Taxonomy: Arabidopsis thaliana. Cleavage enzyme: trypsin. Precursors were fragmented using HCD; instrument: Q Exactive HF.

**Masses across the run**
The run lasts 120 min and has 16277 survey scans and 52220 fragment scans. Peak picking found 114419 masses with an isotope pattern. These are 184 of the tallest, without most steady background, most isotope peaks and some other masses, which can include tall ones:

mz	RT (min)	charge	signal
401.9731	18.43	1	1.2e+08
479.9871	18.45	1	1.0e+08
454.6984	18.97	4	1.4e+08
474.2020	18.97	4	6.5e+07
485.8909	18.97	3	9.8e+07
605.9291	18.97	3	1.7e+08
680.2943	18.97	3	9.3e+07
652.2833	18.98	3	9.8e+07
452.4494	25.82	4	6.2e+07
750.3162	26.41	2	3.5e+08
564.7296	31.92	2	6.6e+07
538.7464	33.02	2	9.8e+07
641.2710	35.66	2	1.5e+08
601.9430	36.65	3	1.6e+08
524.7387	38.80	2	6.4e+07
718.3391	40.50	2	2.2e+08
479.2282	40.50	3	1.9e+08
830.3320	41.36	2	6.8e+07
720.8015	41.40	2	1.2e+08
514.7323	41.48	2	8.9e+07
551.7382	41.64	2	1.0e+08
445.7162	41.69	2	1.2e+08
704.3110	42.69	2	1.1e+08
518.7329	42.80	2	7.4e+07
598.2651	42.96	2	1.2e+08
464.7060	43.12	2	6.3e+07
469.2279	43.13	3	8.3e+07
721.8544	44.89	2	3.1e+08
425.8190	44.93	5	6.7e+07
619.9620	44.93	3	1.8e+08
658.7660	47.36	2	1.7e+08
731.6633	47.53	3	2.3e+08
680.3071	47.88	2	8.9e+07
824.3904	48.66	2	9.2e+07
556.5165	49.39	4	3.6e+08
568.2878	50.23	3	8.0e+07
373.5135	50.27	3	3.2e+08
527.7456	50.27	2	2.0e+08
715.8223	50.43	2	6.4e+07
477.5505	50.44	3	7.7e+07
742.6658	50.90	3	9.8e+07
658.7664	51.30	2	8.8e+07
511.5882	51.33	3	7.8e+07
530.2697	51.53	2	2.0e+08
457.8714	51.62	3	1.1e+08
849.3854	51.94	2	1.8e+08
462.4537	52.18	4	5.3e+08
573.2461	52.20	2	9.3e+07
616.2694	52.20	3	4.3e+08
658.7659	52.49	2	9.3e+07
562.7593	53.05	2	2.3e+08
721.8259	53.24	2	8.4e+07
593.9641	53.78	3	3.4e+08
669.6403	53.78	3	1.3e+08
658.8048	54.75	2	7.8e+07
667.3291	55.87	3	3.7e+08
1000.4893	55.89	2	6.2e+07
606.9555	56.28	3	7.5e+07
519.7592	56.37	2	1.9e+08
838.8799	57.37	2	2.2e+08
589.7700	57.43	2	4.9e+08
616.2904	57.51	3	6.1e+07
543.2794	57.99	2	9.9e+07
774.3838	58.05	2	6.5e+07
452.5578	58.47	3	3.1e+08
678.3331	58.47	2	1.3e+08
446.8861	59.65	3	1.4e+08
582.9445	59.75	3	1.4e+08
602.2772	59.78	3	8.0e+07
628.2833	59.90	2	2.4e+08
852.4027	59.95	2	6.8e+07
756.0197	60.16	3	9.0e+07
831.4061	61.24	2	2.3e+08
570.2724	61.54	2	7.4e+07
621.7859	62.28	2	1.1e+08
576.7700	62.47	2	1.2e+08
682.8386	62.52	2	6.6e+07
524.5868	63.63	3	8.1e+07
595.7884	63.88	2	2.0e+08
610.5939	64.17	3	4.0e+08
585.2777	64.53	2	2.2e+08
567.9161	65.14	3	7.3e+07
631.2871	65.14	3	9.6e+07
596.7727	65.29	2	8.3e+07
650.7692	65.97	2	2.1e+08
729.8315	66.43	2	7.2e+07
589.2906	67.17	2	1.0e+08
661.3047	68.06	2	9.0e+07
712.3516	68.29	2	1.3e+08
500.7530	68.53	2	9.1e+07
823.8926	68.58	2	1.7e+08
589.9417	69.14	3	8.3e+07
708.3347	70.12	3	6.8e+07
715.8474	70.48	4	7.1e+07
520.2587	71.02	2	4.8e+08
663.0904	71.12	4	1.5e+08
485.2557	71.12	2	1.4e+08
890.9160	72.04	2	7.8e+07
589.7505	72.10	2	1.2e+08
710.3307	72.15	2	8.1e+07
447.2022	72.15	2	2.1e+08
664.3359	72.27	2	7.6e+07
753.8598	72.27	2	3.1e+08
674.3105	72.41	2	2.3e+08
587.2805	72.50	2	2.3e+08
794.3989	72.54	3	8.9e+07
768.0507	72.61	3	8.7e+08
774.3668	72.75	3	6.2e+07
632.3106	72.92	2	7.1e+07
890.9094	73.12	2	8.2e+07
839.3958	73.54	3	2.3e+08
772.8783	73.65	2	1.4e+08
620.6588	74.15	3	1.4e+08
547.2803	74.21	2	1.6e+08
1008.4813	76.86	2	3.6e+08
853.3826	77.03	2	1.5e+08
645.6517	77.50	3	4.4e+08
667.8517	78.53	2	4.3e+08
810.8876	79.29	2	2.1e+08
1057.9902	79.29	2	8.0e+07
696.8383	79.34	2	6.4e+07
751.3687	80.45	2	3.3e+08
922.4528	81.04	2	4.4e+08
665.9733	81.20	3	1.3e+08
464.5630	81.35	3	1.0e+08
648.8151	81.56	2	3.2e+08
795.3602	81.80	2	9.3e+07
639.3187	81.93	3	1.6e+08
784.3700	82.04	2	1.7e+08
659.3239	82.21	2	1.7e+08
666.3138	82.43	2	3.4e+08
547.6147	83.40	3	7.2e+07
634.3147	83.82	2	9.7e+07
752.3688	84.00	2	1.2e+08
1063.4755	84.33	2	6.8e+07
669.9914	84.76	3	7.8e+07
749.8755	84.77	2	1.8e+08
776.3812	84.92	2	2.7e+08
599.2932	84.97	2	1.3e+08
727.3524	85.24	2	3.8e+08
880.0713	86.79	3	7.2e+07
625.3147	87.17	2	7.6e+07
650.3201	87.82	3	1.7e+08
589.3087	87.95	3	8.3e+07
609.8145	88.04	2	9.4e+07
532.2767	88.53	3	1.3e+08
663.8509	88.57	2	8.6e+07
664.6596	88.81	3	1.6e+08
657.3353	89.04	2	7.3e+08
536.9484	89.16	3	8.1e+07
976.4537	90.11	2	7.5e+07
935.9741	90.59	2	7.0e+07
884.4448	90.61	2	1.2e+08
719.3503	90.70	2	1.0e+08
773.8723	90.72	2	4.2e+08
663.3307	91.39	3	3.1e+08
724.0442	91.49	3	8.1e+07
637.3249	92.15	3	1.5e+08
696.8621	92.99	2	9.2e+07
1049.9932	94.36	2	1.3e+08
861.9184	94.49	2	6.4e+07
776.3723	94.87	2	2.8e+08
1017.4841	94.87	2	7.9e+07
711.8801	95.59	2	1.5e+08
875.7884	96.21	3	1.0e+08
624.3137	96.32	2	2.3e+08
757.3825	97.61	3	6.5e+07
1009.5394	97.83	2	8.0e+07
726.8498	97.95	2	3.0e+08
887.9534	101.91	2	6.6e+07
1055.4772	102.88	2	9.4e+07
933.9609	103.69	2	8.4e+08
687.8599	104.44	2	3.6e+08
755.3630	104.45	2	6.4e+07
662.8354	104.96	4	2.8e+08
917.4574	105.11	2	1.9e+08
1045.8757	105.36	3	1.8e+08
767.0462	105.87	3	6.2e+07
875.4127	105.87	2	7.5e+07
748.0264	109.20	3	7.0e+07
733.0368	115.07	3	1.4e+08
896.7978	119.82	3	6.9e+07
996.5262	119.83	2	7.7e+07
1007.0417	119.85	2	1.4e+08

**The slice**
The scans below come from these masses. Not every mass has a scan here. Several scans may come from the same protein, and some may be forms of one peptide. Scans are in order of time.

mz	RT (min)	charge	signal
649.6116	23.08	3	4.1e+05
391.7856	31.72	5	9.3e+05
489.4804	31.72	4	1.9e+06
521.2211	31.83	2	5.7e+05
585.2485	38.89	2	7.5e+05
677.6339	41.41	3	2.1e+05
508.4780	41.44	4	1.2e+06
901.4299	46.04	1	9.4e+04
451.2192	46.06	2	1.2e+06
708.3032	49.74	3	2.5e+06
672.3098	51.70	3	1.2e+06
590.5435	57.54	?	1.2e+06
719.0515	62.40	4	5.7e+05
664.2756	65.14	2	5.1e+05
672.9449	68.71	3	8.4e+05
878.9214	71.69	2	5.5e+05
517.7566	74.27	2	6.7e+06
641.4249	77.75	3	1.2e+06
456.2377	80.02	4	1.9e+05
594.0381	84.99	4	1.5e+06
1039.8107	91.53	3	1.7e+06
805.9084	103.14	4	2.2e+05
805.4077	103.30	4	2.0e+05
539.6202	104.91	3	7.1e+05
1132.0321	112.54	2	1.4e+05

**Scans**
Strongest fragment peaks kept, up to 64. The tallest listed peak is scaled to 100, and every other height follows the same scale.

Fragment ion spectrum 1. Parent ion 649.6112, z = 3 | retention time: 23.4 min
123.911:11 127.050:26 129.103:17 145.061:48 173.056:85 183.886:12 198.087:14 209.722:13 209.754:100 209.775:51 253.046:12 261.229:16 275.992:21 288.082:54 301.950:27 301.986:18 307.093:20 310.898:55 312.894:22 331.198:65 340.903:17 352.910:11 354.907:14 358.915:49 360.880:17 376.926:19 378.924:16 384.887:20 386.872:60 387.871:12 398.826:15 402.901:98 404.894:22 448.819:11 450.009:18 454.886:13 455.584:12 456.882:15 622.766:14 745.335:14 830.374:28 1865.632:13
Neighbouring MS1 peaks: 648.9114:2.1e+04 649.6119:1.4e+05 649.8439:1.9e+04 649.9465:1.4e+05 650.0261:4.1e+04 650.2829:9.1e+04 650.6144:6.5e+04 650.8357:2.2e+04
Identified fragments:
y1-18: 129.103
a2: 145.061
b2: 173.056
b3: 288.082
y3: 331.198
y15^2: 830.374
Potential peptides:
1. DGDGDGVEEEKNQNEPSK (0.60)

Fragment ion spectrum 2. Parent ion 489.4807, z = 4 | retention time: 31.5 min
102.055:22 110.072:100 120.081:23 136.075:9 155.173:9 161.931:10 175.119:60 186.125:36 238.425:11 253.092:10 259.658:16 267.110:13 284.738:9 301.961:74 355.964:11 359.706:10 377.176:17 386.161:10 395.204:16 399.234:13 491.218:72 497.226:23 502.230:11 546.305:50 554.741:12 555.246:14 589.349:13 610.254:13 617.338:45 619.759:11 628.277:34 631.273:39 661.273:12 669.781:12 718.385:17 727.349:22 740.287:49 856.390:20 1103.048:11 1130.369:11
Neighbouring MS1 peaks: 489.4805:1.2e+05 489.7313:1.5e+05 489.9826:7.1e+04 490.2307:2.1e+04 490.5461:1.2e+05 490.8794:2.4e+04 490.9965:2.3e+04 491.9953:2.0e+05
Identified fragments:
E immonium: 102.055
H immonium: 110.072
F immonium: 120.081
y1: 175.119
internal DH: 253.092
y3: 377.176
b3: 399.234
y4: 491.218
y8^2: 497.226
b4: 546.305
y9^2: 554.741
y9^2 isotope: 555.246
y10-18^2: 610.254
b5: 617.338
y5: 628.277
y11-17^2: 661.273
y11^2: 669.781
b6: 718.385
y6: 727.349
y7: 856.390
Potential peptides:
1. LREFATEDHEVHNSDR (0.99)

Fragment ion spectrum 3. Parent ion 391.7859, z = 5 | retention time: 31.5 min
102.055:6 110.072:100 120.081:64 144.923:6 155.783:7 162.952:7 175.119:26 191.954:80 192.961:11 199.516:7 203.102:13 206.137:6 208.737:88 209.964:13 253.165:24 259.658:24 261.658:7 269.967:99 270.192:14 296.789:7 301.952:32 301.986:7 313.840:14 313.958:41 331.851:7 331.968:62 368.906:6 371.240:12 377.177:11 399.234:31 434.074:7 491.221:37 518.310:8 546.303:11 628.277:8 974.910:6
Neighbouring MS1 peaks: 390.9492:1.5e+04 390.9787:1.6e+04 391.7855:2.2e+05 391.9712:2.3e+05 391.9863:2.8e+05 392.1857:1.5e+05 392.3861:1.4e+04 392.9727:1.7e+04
The same neutral mass as scan 2, in a different charge state and at about the same time. Shared peaks include that scan's b3, b4, y1, y3, y4 and y5.
Identified fragments:
E immonium: 102.055
H immonium: 110.072
F immonium: 120.081
y1: 175.119
b2-17: 253.165
b2: 270.192
a3: 371.240
y3: 377.177
b3: 399.234
y4: 491.221
a4: 518.310
b4: 546.303
y5: 628.277
Potential peptides:
1. LREFATEDHEVHNSDR (0.90)

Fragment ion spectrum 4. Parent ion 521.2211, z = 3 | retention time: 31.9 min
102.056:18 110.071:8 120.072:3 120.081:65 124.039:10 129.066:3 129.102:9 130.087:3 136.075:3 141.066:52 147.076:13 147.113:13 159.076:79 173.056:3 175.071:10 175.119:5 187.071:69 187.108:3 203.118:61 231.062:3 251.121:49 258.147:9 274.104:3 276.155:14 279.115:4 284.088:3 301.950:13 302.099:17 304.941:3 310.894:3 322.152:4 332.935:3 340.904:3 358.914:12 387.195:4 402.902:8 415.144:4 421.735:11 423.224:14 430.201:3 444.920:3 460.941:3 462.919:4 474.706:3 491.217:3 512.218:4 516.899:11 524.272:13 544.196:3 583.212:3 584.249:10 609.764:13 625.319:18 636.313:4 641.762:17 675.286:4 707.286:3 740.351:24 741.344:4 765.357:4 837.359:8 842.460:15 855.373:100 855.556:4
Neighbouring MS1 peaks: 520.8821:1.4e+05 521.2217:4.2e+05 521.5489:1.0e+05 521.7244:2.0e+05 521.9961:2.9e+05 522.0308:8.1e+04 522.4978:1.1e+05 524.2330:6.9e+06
Identified fragments:
E immonium: 102.056
F immonium: 120.081
y1: 175.119
a2: 251.121
b2: 279.115
y2: 322.152
y3-64: 387.195
y8^2: 491.217
y10^2: 584.249
y11-64^2: 609.764
y5: 636.313
y11^2: 641.762
y12-64^2: 675.286
y12^2: 707.286
y6: 765.357
Potential peptides:
1. FMDGESEEGKEM[+15.9949]R as its M+1 isotope (0.80)

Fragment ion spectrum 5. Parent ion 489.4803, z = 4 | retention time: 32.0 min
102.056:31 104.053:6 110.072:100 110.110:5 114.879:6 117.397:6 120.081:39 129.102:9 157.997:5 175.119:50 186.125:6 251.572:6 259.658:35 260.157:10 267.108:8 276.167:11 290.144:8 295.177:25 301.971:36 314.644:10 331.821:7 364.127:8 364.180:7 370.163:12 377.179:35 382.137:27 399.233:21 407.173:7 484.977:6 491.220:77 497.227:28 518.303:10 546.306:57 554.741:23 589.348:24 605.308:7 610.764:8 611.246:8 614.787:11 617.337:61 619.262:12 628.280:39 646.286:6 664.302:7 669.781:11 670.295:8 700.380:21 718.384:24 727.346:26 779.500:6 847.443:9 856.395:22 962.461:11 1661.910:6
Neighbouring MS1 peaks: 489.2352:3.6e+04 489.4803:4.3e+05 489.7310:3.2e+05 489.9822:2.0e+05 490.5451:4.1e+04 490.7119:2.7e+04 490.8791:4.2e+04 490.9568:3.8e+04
The same neutral mass as scan 3, in a different charge state and at about the same time. Recurring here: that scan's b3, b4, y1, y3, y4 and y5.
Identified fragments:
E immonium: 102.056
H immonium: 110.072
F immonium: 120.081
y1: 175.119
internal HE: 267.108
y2: 290.144
y5^2: 314.644
y8^3: 331.821
internal EDH-18: 364.127
y6^2: 364.180
y9^3: 370.163
y3: 377.179
internal EDH: 382.137
b3: 399.233
parent-18^4: 484.977
y4: 491.220
y8^2: 497.227
b4: 546.306
y9^2: 554.741
a5: 589.348
y5-17: 611.246
b10^2: 614.787
b5: 617.337
y10^2: 619.262
y5: 628.280
y11^2: 669.781
b6-18: 700.380
b6: 718.384
y6: 727.346
b7: 847.443
y7: 856.395
b8: 962.461
Potential peptides:
1. LREFATEDHEVHNSDR (0.99)

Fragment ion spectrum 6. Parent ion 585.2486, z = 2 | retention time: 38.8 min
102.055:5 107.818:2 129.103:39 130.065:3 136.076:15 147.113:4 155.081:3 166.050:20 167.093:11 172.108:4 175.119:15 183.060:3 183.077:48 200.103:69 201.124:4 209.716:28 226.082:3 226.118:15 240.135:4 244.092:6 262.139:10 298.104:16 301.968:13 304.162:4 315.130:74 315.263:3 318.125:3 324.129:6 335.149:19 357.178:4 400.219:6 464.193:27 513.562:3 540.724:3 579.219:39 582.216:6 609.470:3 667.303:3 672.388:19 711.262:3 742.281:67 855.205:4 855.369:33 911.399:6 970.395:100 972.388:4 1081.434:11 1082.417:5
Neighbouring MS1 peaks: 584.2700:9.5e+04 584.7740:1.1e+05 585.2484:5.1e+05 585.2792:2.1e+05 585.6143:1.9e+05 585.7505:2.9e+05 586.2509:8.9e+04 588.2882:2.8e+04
Identified fragments:
E immonium: 102.055
Y immonium: 136.076
a2: 172.108
y1: 175.119
b2-17: 183.077
b2: 200.103
internal QD: 244.092
b3-17: 298.104
b3: 315.130
y2-17: 318.125
y2: 335.149
internal QDL: 357.178
y3: 464.193
y8-18^2: 540.724
y4: 579.219
y5: 742.281
y6: 855.369
y7: 970.395
y8-17: 1081.434
Potential peptides:
1. AQDLYDEC[+57.0215]R (0.99)

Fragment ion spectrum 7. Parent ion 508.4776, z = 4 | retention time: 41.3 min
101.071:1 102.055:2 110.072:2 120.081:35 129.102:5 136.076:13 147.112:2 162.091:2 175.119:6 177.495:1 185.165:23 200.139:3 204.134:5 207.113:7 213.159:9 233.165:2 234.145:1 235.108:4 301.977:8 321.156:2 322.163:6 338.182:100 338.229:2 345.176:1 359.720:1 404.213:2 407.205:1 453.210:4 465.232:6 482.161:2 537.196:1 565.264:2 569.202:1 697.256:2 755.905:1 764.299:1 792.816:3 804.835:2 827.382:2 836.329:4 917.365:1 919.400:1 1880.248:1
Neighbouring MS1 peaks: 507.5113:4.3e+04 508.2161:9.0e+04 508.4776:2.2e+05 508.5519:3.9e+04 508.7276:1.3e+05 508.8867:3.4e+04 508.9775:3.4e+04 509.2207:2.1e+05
Identified fragments:
E immonium: 102.055
H immonium: 110.072
F immonium: 120.081
y1-18: 129.102
y1: 147.112
a2: 185.165
y2: 204.134
b2: 213.159
y4: 404.213
y14^2: 764.299
y15^2: 792.816
y16^2: 836.329
y8: 917.365
Potential peptides:
1. VLFSGSDDGHVNM[+15.9949]HDAEGK (0.90)

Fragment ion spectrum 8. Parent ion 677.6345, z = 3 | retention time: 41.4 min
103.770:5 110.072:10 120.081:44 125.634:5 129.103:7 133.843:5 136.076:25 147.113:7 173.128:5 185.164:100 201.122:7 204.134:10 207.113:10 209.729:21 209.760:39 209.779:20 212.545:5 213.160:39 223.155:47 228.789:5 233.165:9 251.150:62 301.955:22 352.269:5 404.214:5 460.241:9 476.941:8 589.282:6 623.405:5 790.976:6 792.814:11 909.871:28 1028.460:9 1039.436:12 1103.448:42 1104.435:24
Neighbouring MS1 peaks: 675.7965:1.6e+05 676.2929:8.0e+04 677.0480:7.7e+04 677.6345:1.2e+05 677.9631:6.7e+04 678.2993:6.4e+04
The same neutral mass as scan 7, at another charge and at about the same time. The peaks in common include that scan's b2, y1, y2, y4 and y15^2.
Identified fragments:
H immonium: 110.072
F immonium: 120.081
y1-18: 129.103
y1: 147.113
a2: 185.164
y2: 204.134
b2: 213.160
y4: 404.214
y15^2: 792.814
y17^2: 909.871
Potential peptides:
1. VLFSGSDDGHVNM[+15.9949]HDAEGK (0.90)

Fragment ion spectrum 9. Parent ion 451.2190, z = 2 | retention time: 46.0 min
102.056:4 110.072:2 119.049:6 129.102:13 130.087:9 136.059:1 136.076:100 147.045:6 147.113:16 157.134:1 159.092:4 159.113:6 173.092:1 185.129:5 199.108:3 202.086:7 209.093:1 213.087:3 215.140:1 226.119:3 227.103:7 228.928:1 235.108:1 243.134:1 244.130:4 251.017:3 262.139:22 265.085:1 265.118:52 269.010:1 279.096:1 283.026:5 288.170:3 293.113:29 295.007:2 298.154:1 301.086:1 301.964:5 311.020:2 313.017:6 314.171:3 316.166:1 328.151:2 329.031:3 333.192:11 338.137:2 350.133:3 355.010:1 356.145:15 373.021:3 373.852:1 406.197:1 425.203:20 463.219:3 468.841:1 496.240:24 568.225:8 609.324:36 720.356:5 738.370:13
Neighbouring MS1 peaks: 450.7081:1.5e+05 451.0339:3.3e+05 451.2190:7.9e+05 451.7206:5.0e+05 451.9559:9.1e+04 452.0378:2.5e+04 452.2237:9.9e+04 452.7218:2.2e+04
Identified fragments:
E immonium: 102.056
y1-18: 129.102
y1-17: 130.087
Y immonium: 136.076
y1: 147.113
internal IA-28: 157.134
internal IA: 185.129
internal EI-28: 215.140
internal AY: 235.108
internal EI: 243.134
y2-18: 244.130
y2: 262.139
a2: 265.118
internal YD: 279.096
b2: 293.113
internal EIA: 314.171
internal AYD: 350.133
b3: 406.197
y3: 425.203
internal IAYD: 463.219
y4: 496.240
y5: 609.324
y6-18: 720.356
y6: 738.370
Potential peptides:
1. YEIAYDK (0.99)

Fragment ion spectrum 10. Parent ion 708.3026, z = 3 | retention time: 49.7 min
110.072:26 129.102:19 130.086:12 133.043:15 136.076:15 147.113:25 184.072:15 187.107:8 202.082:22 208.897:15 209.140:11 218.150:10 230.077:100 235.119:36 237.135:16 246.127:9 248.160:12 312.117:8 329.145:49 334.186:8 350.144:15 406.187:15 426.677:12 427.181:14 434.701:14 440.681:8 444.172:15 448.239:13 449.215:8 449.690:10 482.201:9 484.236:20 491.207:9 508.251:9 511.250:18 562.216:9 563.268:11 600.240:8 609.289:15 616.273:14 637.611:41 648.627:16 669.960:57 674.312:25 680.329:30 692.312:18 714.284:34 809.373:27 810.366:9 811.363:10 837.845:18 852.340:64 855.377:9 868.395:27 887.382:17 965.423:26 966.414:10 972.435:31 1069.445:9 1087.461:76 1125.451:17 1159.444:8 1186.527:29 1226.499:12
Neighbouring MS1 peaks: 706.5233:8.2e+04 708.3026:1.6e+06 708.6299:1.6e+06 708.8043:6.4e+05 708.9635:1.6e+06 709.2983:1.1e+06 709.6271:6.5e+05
Identified fragments:
H immonium: 110.072
y1-18: 129.102
y1-17: 130.086
C(cam) immonium: 133.043
Y immonium: 136.076
y1: 147.113
internal GGS-18: 184.072
internal GGS: 202.082
y6-17^2: 329.145
internal PHV: 334.186
b3: 350.144
y7^2: 406.187
y8^2: 434.701
b4: 449.215
y9^2: 484.236
y5: 511.250
y17^3: 637.611
y18^3: 669.960
y6: 674.312
y7: 811.363
y15^2: 837.845
y16-64^2: 855.377
y8: 868.395
y16^2: 887.382
Potential peptides:
1. DPHVC[+57.0215]VM[+15.9949]GEDVGHYGGSYK (0.90)
Apparently also in the isolation window: GEFHENPSTC[+57.0215]IC[+57.0215]EDTEAK, 3+, precursor 708.63. Ions: y2 218.150, y4 448.239, y5 563.268, b5 600.240, y6 692.312, b6 714.284, y7 852.340, y8 965.423, y9 1125.451, b10 1159.444, y10 1226.499

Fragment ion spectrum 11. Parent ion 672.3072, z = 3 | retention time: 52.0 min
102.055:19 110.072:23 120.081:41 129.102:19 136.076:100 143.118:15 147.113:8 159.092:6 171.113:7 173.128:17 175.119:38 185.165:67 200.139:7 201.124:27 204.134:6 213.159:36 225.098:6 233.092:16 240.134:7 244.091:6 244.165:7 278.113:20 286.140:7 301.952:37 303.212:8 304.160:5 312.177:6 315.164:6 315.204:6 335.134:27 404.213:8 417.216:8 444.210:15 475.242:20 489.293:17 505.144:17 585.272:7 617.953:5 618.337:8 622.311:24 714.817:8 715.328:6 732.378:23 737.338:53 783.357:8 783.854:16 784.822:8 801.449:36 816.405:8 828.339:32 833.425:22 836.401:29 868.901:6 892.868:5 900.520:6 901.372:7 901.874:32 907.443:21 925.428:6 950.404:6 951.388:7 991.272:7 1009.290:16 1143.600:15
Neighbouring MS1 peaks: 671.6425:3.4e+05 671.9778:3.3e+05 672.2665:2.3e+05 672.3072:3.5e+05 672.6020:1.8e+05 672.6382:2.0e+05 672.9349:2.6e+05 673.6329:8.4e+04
Relative to scan 7, this peptide measures about 15.98 Da lighter. Recurring here: scan 7's b2, y1, y2 and y4. Moved by the same mass, divided by the ion's charge: scan 7's y15^2 to 784.822, y16^2 to 828.339.
Identified fragments:
E immonium: 102.055
H immonium: 110.072
F immonium: 120.081
y1-18: 129.102
y1: 147.113
a2: 185.165
y2: 204.134
b2: 213.159
y3-18: 315.164
y4: 404.213
y15^2: 784.822
y16^2: 828.339
y17-18^2: 892.868
y17^2: 901.874
Potential peptides:
1. VLFSGSDDGHVNMHDAEGK (0.90)

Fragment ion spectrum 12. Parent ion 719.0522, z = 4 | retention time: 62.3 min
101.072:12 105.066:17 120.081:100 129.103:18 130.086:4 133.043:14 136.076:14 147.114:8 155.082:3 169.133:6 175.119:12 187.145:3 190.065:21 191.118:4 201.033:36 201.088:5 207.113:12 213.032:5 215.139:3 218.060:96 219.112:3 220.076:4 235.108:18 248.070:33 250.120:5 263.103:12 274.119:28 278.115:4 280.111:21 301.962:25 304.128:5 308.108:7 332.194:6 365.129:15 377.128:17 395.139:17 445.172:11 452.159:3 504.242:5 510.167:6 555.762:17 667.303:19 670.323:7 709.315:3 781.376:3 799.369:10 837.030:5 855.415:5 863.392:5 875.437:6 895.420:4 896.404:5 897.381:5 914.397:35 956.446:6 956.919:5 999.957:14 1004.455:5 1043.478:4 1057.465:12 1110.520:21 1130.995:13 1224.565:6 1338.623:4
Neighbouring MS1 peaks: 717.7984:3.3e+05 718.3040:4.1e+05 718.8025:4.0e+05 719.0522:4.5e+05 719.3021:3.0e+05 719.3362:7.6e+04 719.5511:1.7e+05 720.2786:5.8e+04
Identified fragments:
Q immonium: 101.072
F immonium: 120.081
y1-18: 129.103
y1-17: 130.086
C(cam) immonium: 133.043
y1: 147.114
a2: 190.065
internal FS-28: 207.113
b2: 218.060
internal SC[+57.0215]-28: 220.076
internal FS: 235.108
internal SC[+57.0215]: 248.070
internal FD: 263.103
internal C[+57.0215]F-28: 280.111
internal C[+57.0215]F: 308.108
y3: 332.194
b3: 365.129
internal C[+57.0215]FS-18: 377.128
internal C[+57.0215]FS: 395.139
b4: 452.159
internal SC[+57.0215]FD: 510.167
y10^2: 555.762
y6: 670.323
y7: 799.369
y15^2: 855.415
y8-17: 897.381
y8: 914.397
y17^2: 956.446
y18^2: 999.957
y19^2: 1057.465
y10: 1110.520
y20^2: 1130.995
y11: 1224.565
Potential peptides:
1. GC[+57.0215]FSC[+57.0215]FDSSDDEKLNPVDESNHGQK as its M+1 isotope (0.99)

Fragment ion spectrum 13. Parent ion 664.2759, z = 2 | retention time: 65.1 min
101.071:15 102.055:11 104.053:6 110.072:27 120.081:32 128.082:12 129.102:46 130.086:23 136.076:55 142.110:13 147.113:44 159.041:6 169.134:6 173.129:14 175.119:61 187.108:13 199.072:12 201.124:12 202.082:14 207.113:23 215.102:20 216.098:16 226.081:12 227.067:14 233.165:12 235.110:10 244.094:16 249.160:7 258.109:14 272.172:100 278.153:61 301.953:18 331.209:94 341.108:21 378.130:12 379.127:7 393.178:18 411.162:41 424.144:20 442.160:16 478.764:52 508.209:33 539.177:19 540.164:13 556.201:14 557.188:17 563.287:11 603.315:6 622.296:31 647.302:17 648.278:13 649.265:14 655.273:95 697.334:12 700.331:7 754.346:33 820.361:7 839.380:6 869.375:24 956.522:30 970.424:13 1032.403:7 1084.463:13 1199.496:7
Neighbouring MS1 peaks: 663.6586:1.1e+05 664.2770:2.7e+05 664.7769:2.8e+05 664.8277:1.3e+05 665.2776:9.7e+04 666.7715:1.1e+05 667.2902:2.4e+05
Identified fragments: none
Potential peptides: none found

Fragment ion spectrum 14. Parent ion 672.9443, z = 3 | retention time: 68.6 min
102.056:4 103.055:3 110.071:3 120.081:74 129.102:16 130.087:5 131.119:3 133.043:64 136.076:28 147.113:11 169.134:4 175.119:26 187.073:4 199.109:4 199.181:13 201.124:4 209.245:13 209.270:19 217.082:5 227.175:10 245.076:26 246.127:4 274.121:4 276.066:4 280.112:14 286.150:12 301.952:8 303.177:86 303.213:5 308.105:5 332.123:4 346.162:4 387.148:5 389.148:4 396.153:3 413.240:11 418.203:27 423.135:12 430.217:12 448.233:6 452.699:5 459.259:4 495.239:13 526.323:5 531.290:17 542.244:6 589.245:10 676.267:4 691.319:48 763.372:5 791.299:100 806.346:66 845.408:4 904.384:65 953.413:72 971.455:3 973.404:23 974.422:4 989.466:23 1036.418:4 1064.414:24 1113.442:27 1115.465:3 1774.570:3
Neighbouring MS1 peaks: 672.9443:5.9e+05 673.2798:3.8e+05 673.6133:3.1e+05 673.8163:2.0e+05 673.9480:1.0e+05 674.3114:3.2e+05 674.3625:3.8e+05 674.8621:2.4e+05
Identified fragments:
E immonium: 102.056
F immonium: 120.081
C(cam) immonium: 133.043
y1: 175.119
internal GE: 187.073
internal ED-28: 217.082
internal ED: 245.076
internal LC[+57.0215]-28: 246.127
internal LC[+57.0215]: 274.121
internal DC[+57.0215]: 276.066
internal C[+57.0215]F-28: 280.112
y2-17: 286.150
y2: 303.177
internal C[+57.0215]F: 308.105
y5^2: 346.162
b7-18^2: 387.148
internal DLC[+57.0215]: 389.148
b7^2: 396.153
y3: 418.203
internal C[+57.0215]FD: 423.135
b8^2: 452.699
y4: 531.290
b5: 589.245
b6: 676.267
y5: 691.319
b7: 791.299
y6: 806.346
b8: 904.384
y7: 953.413
a9: 1036.418
b9: 1064.414
y8: 1113.442
Potential peptides:
1. MRGEDSDLC[+57.0215]FDC[+57.0215]LDQR (0.99)

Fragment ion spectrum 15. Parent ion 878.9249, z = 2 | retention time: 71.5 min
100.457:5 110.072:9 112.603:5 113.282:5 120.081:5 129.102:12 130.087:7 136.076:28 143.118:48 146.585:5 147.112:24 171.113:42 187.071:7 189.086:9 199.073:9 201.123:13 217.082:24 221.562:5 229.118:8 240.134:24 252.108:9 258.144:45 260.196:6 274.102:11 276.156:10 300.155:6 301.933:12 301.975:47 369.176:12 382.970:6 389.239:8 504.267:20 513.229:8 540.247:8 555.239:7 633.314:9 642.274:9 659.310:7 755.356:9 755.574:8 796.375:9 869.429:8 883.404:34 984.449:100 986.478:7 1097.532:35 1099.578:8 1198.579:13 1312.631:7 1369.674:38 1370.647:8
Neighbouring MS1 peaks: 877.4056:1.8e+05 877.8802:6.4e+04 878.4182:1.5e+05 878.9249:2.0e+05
Identified fragments:
y1-18: 129.102
y1-17: 130.087
Y immonium: 136.076
a2: 143.118
y1: 147.112
b2: 171.113
internal EG: 187.071
internal TS: 189.086
internal SE-18: 199.073
internal LS: 201.123
internal SE: 217.082
internal DL: 229.118
b3-18: 240.134
b3: 258.144
internal SEG: 274.102
y2: 276.156
b4-18: 369.176
y3: 389.239
y4: 504.267
b6-18: 540.247
y5: 633.314
b7-17: 642.274
b7: 659.310
b8-17: 755.356
y6: 796.375
parent-18^2: 869.429
y7: 883.404
y8: 984.449
y9: 1097.532
y10: 1198.579
y11: 1312.631
y12: 1369.674
Potential peptides:
1. GLSEGNTITSYEDLEK as its M+1 isotope (0.99)

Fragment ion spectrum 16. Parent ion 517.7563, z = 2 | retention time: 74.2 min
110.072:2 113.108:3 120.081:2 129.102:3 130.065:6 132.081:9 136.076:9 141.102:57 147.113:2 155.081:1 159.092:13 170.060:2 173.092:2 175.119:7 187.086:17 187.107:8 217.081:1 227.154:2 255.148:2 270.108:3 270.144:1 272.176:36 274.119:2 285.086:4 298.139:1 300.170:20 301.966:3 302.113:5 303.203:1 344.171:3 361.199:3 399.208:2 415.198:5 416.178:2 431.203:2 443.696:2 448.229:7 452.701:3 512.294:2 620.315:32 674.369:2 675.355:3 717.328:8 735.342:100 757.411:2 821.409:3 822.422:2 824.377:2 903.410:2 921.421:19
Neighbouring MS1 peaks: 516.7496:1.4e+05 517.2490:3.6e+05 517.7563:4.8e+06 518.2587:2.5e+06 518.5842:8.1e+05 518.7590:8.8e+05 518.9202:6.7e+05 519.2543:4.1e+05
Identified fragments:
internal TA-18: 155.081
W immonium: 159.092
internal TA: 173.092
y1: 175.119
internal DT: 217.081
a2: 272.176
internal SW: 274.119
b2: 300.170
internal WD: 302.113
y2-17: 344.171
y2: 361.199
b3: 415.198
y3-17: 431.203
y3: 448.229
y7-17^2: 452.701
y5: 620.315
y6-18: 717.328
y6: 735.342
y7-18: 903.410
y7: 921.421
Potential peptides:
1. LWDTASWR (0.99)

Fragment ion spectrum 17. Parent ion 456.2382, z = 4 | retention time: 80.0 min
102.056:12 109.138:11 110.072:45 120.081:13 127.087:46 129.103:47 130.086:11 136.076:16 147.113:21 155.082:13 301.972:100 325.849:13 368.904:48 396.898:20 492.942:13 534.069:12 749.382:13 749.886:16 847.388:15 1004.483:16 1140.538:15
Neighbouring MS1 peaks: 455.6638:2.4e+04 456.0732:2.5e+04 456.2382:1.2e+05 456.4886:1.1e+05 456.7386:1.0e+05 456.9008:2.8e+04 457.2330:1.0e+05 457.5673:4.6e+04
Identified fragments: none
Potential peptides: unassigned

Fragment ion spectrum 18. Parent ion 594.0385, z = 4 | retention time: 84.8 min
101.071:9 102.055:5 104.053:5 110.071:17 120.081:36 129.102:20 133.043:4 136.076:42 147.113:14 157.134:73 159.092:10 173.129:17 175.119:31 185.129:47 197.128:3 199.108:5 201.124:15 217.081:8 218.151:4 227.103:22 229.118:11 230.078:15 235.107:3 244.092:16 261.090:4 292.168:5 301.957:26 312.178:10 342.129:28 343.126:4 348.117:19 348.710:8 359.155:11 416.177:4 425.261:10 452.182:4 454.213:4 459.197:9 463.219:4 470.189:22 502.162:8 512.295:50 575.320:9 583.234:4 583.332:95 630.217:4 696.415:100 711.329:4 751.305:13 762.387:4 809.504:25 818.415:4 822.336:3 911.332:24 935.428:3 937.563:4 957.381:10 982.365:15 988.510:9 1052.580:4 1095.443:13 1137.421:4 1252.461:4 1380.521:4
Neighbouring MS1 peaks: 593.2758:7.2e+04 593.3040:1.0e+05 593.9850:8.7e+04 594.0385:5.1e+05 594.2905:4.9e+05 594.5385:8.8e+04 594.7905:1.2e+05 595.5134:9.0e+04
Identified fragments:
Q immonium: 101.071
E immonium: 102.055
H immonium: 110.071
F immonium: 120.081
C(cam) immonium: 133.043
Y immonium: 136.076
a2: 157.134
internal SL-28: 173.129
y1: 175.119
b2: 185.129
internal PE-28: 199.108
internal SL: 201.124
internal PE: 227.103
internal SF: 235.107
internal DQ: 244.092
y5^2: 292.168
y2: 312.178
internal PED: 342.129
y6^2: 348.710
y3: 425.261
internal SSFH: 459.197
internal PEDQ: 470.189
internal C[+57.0215]PED: 502.162
y4: 512.295
y5: 583.332
y6: 696.415
y7: 809.504
b8: 935.428
y8: 937.563
y9: 1052.580
b9: 1095.443
Potential peptides:
1. LASSFHYEC[+57.0215]PEDQILASLHR (0.99)

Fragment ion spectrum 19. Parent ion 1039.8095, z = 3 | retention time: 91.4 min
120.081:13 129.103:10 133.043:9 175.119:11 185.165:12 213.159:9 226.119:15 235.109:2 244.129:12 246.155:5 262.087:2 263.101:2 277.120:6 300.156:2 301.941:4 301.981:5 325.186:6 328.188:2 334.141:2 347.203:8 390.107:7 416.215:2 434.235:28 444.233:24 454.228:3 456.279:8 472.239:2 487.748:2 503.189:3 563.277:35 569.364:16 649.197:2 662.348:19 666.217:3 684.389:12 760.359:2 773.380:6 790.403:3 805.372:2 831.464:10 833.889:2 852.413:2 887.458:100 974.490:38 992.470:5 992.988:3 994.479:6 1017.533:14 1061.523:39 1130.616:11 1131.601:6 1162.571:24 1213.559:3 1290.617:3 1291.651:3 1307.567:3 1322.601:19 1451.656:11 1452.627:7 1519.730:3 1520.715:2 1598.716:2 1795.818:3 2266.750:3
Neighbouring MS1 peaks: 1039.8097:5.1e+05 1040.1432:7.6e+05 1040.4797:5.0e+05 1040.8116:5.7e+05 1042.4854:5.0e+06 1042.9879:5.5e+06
Identified fragments:
F immonium: 120.081
C(cam) immonium: 133.043
y1: 175.119
a2: 185.165
b2: 213.159
internal PQ: 226.119
internal DF-28: 235.109
internal DK: 244.129
y2: 246.155
internal C[+57.0215]T: 262.087
internal DF: 263.101
internal FE: 277.120
internal GEL: 300.156
internal PQV: 325.186
b3: 328.188
internal FGE: 334.141
y3: 347.203
internal C[+57.0215]ND: 390.107
y4: 434.235
y8^2: 444.233
internal PQVE: 454.228
b4: 456.279
internal DKID: 472.239
y9^2: 487.748
internal LC[+57.0215]ND: 503.189
y5: 563.277
b5: 569.364
y6: 662.348
b6: 684.389
b13^2: 760.359
y7-17: 773.380
y7: 790.403
b7: 831.464
b14^2: 833.889
y8: 887.458
y9: 974.490
b9: 1017.533
y10: 1061.523
b10: 1130.616
y11: 1162.571
y12: 1322.601
y13: 1451.656
b13: 1519.730
y14: 1598.716
b15: 1795.818
Potential peptides:
1. LVDKIDFGELC[+57.0215]NDFEC[+57.0215]TSSPQVESTAR (0.99)

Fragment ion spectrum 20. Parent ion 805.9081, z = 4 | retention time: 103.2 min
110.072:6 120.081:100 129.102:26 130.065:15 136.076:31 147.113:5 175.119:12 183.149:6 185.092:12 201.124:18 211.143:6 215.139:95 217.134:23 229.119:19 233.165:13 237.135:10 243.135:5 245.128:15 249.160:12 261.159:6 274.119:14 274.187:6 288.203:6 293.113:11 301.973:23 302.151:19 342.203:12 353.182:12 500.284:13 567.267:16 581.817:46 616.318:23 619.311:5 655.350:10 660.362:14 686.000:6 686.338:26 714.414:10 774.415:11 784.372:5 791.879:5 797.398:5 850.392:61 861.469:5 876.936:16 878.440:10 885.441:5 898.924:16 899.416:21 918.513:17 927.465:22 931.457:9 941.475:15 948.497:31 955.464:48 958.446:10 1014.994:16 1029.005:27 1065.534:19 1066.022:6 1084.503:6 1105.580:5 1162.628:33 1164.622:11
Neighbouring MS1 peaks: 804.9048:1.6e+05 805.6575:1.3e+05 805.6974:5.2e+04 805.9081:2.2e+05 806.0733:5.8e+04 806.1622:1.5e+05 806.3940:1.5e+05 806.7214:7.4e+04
Identified fragments:
H immonium: 110.072
F immonium: 120.081
Y immonium: 136.076
internal LP-28: 183.149
internal VE-28: 201.124
internal LP: 211.143
y2: 215.139
internal FP-28: 217.134
internal VE: 229.119
internal LF-28: 233.165
b2: 237.135
internal FP: 245.128
internal LF: 261.159
internal PFG: 302.151
b15^3: 567.267
y11^2: 581.817
b5: 616.318
y12^2: 655.350
b18^3: 686.338
y7: 714.414
b14-17^2: 784.372
b15^2: 850.392
b16^2: 898.924
y9: 918.513
b8: 941.475
b17^2: 955.464
b18^2: 1029.005
y11: 1162.628
Potential peptides:
1. HVEHLPLDAHANSYDPLFPFGFGLNSKPV as its M+2 isotope (0.90)

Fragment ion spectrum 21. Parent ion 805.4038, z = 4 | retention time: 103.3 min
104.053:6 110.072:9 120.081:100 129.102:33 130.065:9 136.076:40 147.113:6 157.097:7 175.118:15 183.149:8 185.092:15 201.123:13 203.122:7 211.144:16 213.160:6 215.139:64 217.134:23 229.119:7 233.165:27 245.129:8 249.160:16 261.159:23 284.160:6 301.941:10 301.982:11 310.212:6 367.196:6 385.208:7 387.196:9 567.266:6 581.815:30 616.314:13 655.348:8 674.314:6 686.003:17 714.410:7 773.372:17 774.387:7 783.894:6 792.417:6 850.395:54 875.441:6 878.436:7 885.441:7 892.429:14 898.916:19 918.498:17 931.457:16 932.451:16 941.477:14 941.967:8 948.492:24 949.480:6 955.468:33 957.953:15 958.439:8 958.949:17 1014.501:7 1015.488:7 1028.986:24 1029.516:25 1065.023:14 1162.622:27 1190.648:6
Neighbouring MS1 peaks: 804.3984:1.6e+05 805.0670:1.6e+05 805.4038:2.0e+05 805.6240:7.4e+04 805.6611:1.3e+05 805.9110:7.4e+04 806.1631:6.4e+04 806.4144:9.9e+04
Identified fragments:
H immonium: 110.072
F immonium: 120.081
Y immonium: 136.076
internal LP-28: 183.149
internal VE-28: 201.123
internal LP: 211.144
y2: 215.139
internal FP-28: 217.134
internal VE: 229.119
internal LF-28: 233.165
internal FP: 245.129
internal LF: 261.159
b15^3: 567.266
y11^2: 581.815
b5: 616.314
y12^2: 655.348
y7: 714.410
b15^2: 850.395
b24^3: 892.429
b16^2: 898.916
y9: 918.498
b8: 941.477
b17^2: 955.468
b18^2: 1028.986
y11: 1162.622
Potential peptides:
1. HVEHLPLDAHANSYDPLFPFGFGLNSKPV (0.90)

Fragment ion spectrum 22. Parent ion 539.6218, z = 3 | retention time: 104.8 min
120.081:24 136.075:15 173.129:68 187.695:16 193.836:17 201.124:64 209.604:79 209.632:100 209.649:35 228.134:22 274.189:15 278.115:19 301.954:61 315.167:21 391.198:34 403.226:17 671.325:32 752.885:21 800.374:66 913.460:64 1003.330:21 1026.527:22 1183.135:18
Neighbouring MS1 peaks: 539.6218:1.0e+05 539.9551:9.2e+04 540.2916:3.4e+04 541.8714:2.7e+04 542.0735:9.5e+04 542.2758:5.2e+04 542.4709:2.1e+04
Identified fragments:
Y immonium: 136.075
a2: 173.129
b2: 201.124
internal LN: 228.134
y2: 274.189
internal NY: 278.115
internal SLN: 315.167
internal LNY: 391.198
y3: 403.226
y5: 671.325
y6: 800.374
y7: 913.460
y8: 1026.527
Potential peptides:
1. ISLNYLLEHMEVR (0.99)

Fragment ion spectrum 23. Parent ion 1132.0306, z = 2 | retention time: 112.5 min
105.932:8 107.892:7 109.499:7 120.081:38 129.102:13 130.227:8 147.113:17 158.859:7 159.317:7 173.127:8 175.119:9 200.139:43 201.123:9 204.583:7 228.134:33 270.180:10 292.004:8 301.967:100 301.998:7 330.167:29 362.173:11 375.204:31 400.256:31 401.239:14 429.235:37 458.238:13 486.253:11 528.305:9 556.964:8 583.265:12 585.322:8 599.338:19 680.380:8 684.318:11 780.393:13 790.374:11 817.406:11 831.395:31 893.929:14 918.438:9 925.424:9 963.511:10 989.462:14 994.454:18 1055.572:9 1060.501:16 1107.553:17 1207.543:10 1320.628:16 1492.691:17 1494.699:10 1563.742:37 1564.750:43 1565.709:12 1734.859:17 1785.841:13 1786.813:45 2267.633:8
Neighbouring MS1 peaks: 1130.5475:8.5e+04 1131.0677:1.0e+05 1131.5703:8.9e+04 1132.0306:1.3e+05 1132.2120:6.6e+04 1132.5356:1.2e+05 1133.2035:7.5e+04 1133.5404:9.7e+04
Identified fragments:
a2: 173.127
y1: 175.119
b2: 201.123
y3: 375.204
b6-18: 583.265
y8: 790.374
y9: 918.438
b9-18: 925.424
y10: 989.462
y11: 1060.501
y12: 1207.543
y13: 1320.628
Potential peptides:
1. ISDGDLQDVLM[+15.9949]AAQAAADSAER (0.90)

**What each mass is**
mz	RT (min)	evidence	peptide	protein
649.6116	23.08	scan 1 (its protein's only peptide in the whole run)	DGDGDGVEEEKNQNEPSK (uncertain)	APE1L, if the peptide is right (rests on one peptide)
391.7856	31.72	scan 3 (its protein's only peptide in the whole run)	LREFATEDHEVHNSDR	RING-type E3 ubiquitin transferase (Q9LNQ0) (rests on one peptide)
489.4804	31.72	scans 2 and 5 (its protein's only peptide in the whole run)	LREFATEDHEVHNSDR	RING-type E3 ubiquitin transferase (Q9LNQ0) (rests on one peptide)
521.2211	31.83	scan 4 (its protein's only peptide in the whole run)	FMDGESEEGKEM[+15.9949]R as its M+1 isotope (uncertain)	UGT87A1, if the peptide is right (rests on one peptide)
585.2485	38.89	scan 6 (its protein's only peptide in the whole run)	AQDLYDEC[+57.0215]R	4-alpha-glucanotransferase (A0A7G2FMU5) (rests on one peptide)
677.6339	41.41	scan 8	VLFSGSDDGHVNM[+15.9949]HDAEGK	VIP3
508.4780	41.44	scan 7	VLFSGSDDGHVNM[+15.9949]HDAEGK	VIP3
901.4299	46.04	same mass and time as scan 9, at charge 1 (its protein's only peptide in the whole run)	YEIAYDK	At3g08990 (rests on one peptide)
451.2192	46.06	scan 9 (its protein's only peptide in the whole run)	YEIAYDK	At3g08990 (rests on one peptide)
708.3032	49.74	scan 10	DPHVC[+57.0215]VM[+15.9949]GEDVGHYGGSYK	PDH-E1 BETA (or a close relative)
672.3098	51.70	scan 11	VLFSGSDDGHVNMHDAEGK	VIP3
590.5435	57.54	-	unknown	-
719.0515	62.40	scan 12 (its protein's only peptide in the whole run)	GC[+57.0215]FSC[+57.0215]FDSSDDEKLNPVDESNHGQK as its M+1 isotope	PBS1 (rests on one peptide)
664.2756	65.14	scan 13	unknown	-
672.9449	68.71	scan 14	MRGEDSDLC[+57.0215]FDC[+57.0215]LDQR	GFS12
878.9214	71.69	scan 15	GLSEGNTITSYEDLEK as its M+1 isotope	hypothetical protein (A0A7G2EV96)
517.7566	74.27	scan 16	LWDTASWR	VIP3
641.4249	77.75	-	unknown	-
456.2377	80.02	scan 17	unknown	-
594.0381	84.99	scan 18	LASSFHYEC[+57.0215]PEDQILASLHR	GFS12
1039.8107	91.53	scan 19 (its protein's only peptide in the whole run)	LVDKIDFGELC[+57.0215]NDFEC[+57.0215]TSSPQVESTAR	Transmembrane protein, putative (DUF2358) (Q8L604) (rests on one peptide)
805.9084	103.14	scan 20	HVEHLPLDAHANSYDPLFPFGFGLNSKPV as its M+2 isotope	hypothetical protein (A0A7G2EV96)
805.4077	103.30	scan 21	HVEHLPLDAHANSYDPLFPFGFGLNSKPV	hypothetical protein (A0A7G2EV96)
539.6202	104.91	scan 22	ISLNYLLEHMEVR	GFS12
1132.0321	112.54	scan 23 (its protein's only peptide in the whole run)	ISDGDLQDVLM[+15.9949]AAQAAADSAER	ISTL1 (rests on one peptide)

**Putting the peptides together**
- Scans 7, 8, 11 and 16: 2 peptides of WD repeat-containing protein VIP3 (VIP3, Q9SZQ5). These scans cover residues 129-136 and 215-233 of its 321 residues.
- Scans 14, 18 and 22: 3 peptides of Protein GFS12 (GFS12, F4JY12). These scans cover residues 1-16, 163-182 and 677-689 of its 1639 residues.
- Scans 15, 20 and 21: 2 peptides of hypothetical protein (AT9943_LOCUS12928, A0A7G2EV96). These scans cover residues 195-210 and 1166-1194 of its 1194 residues.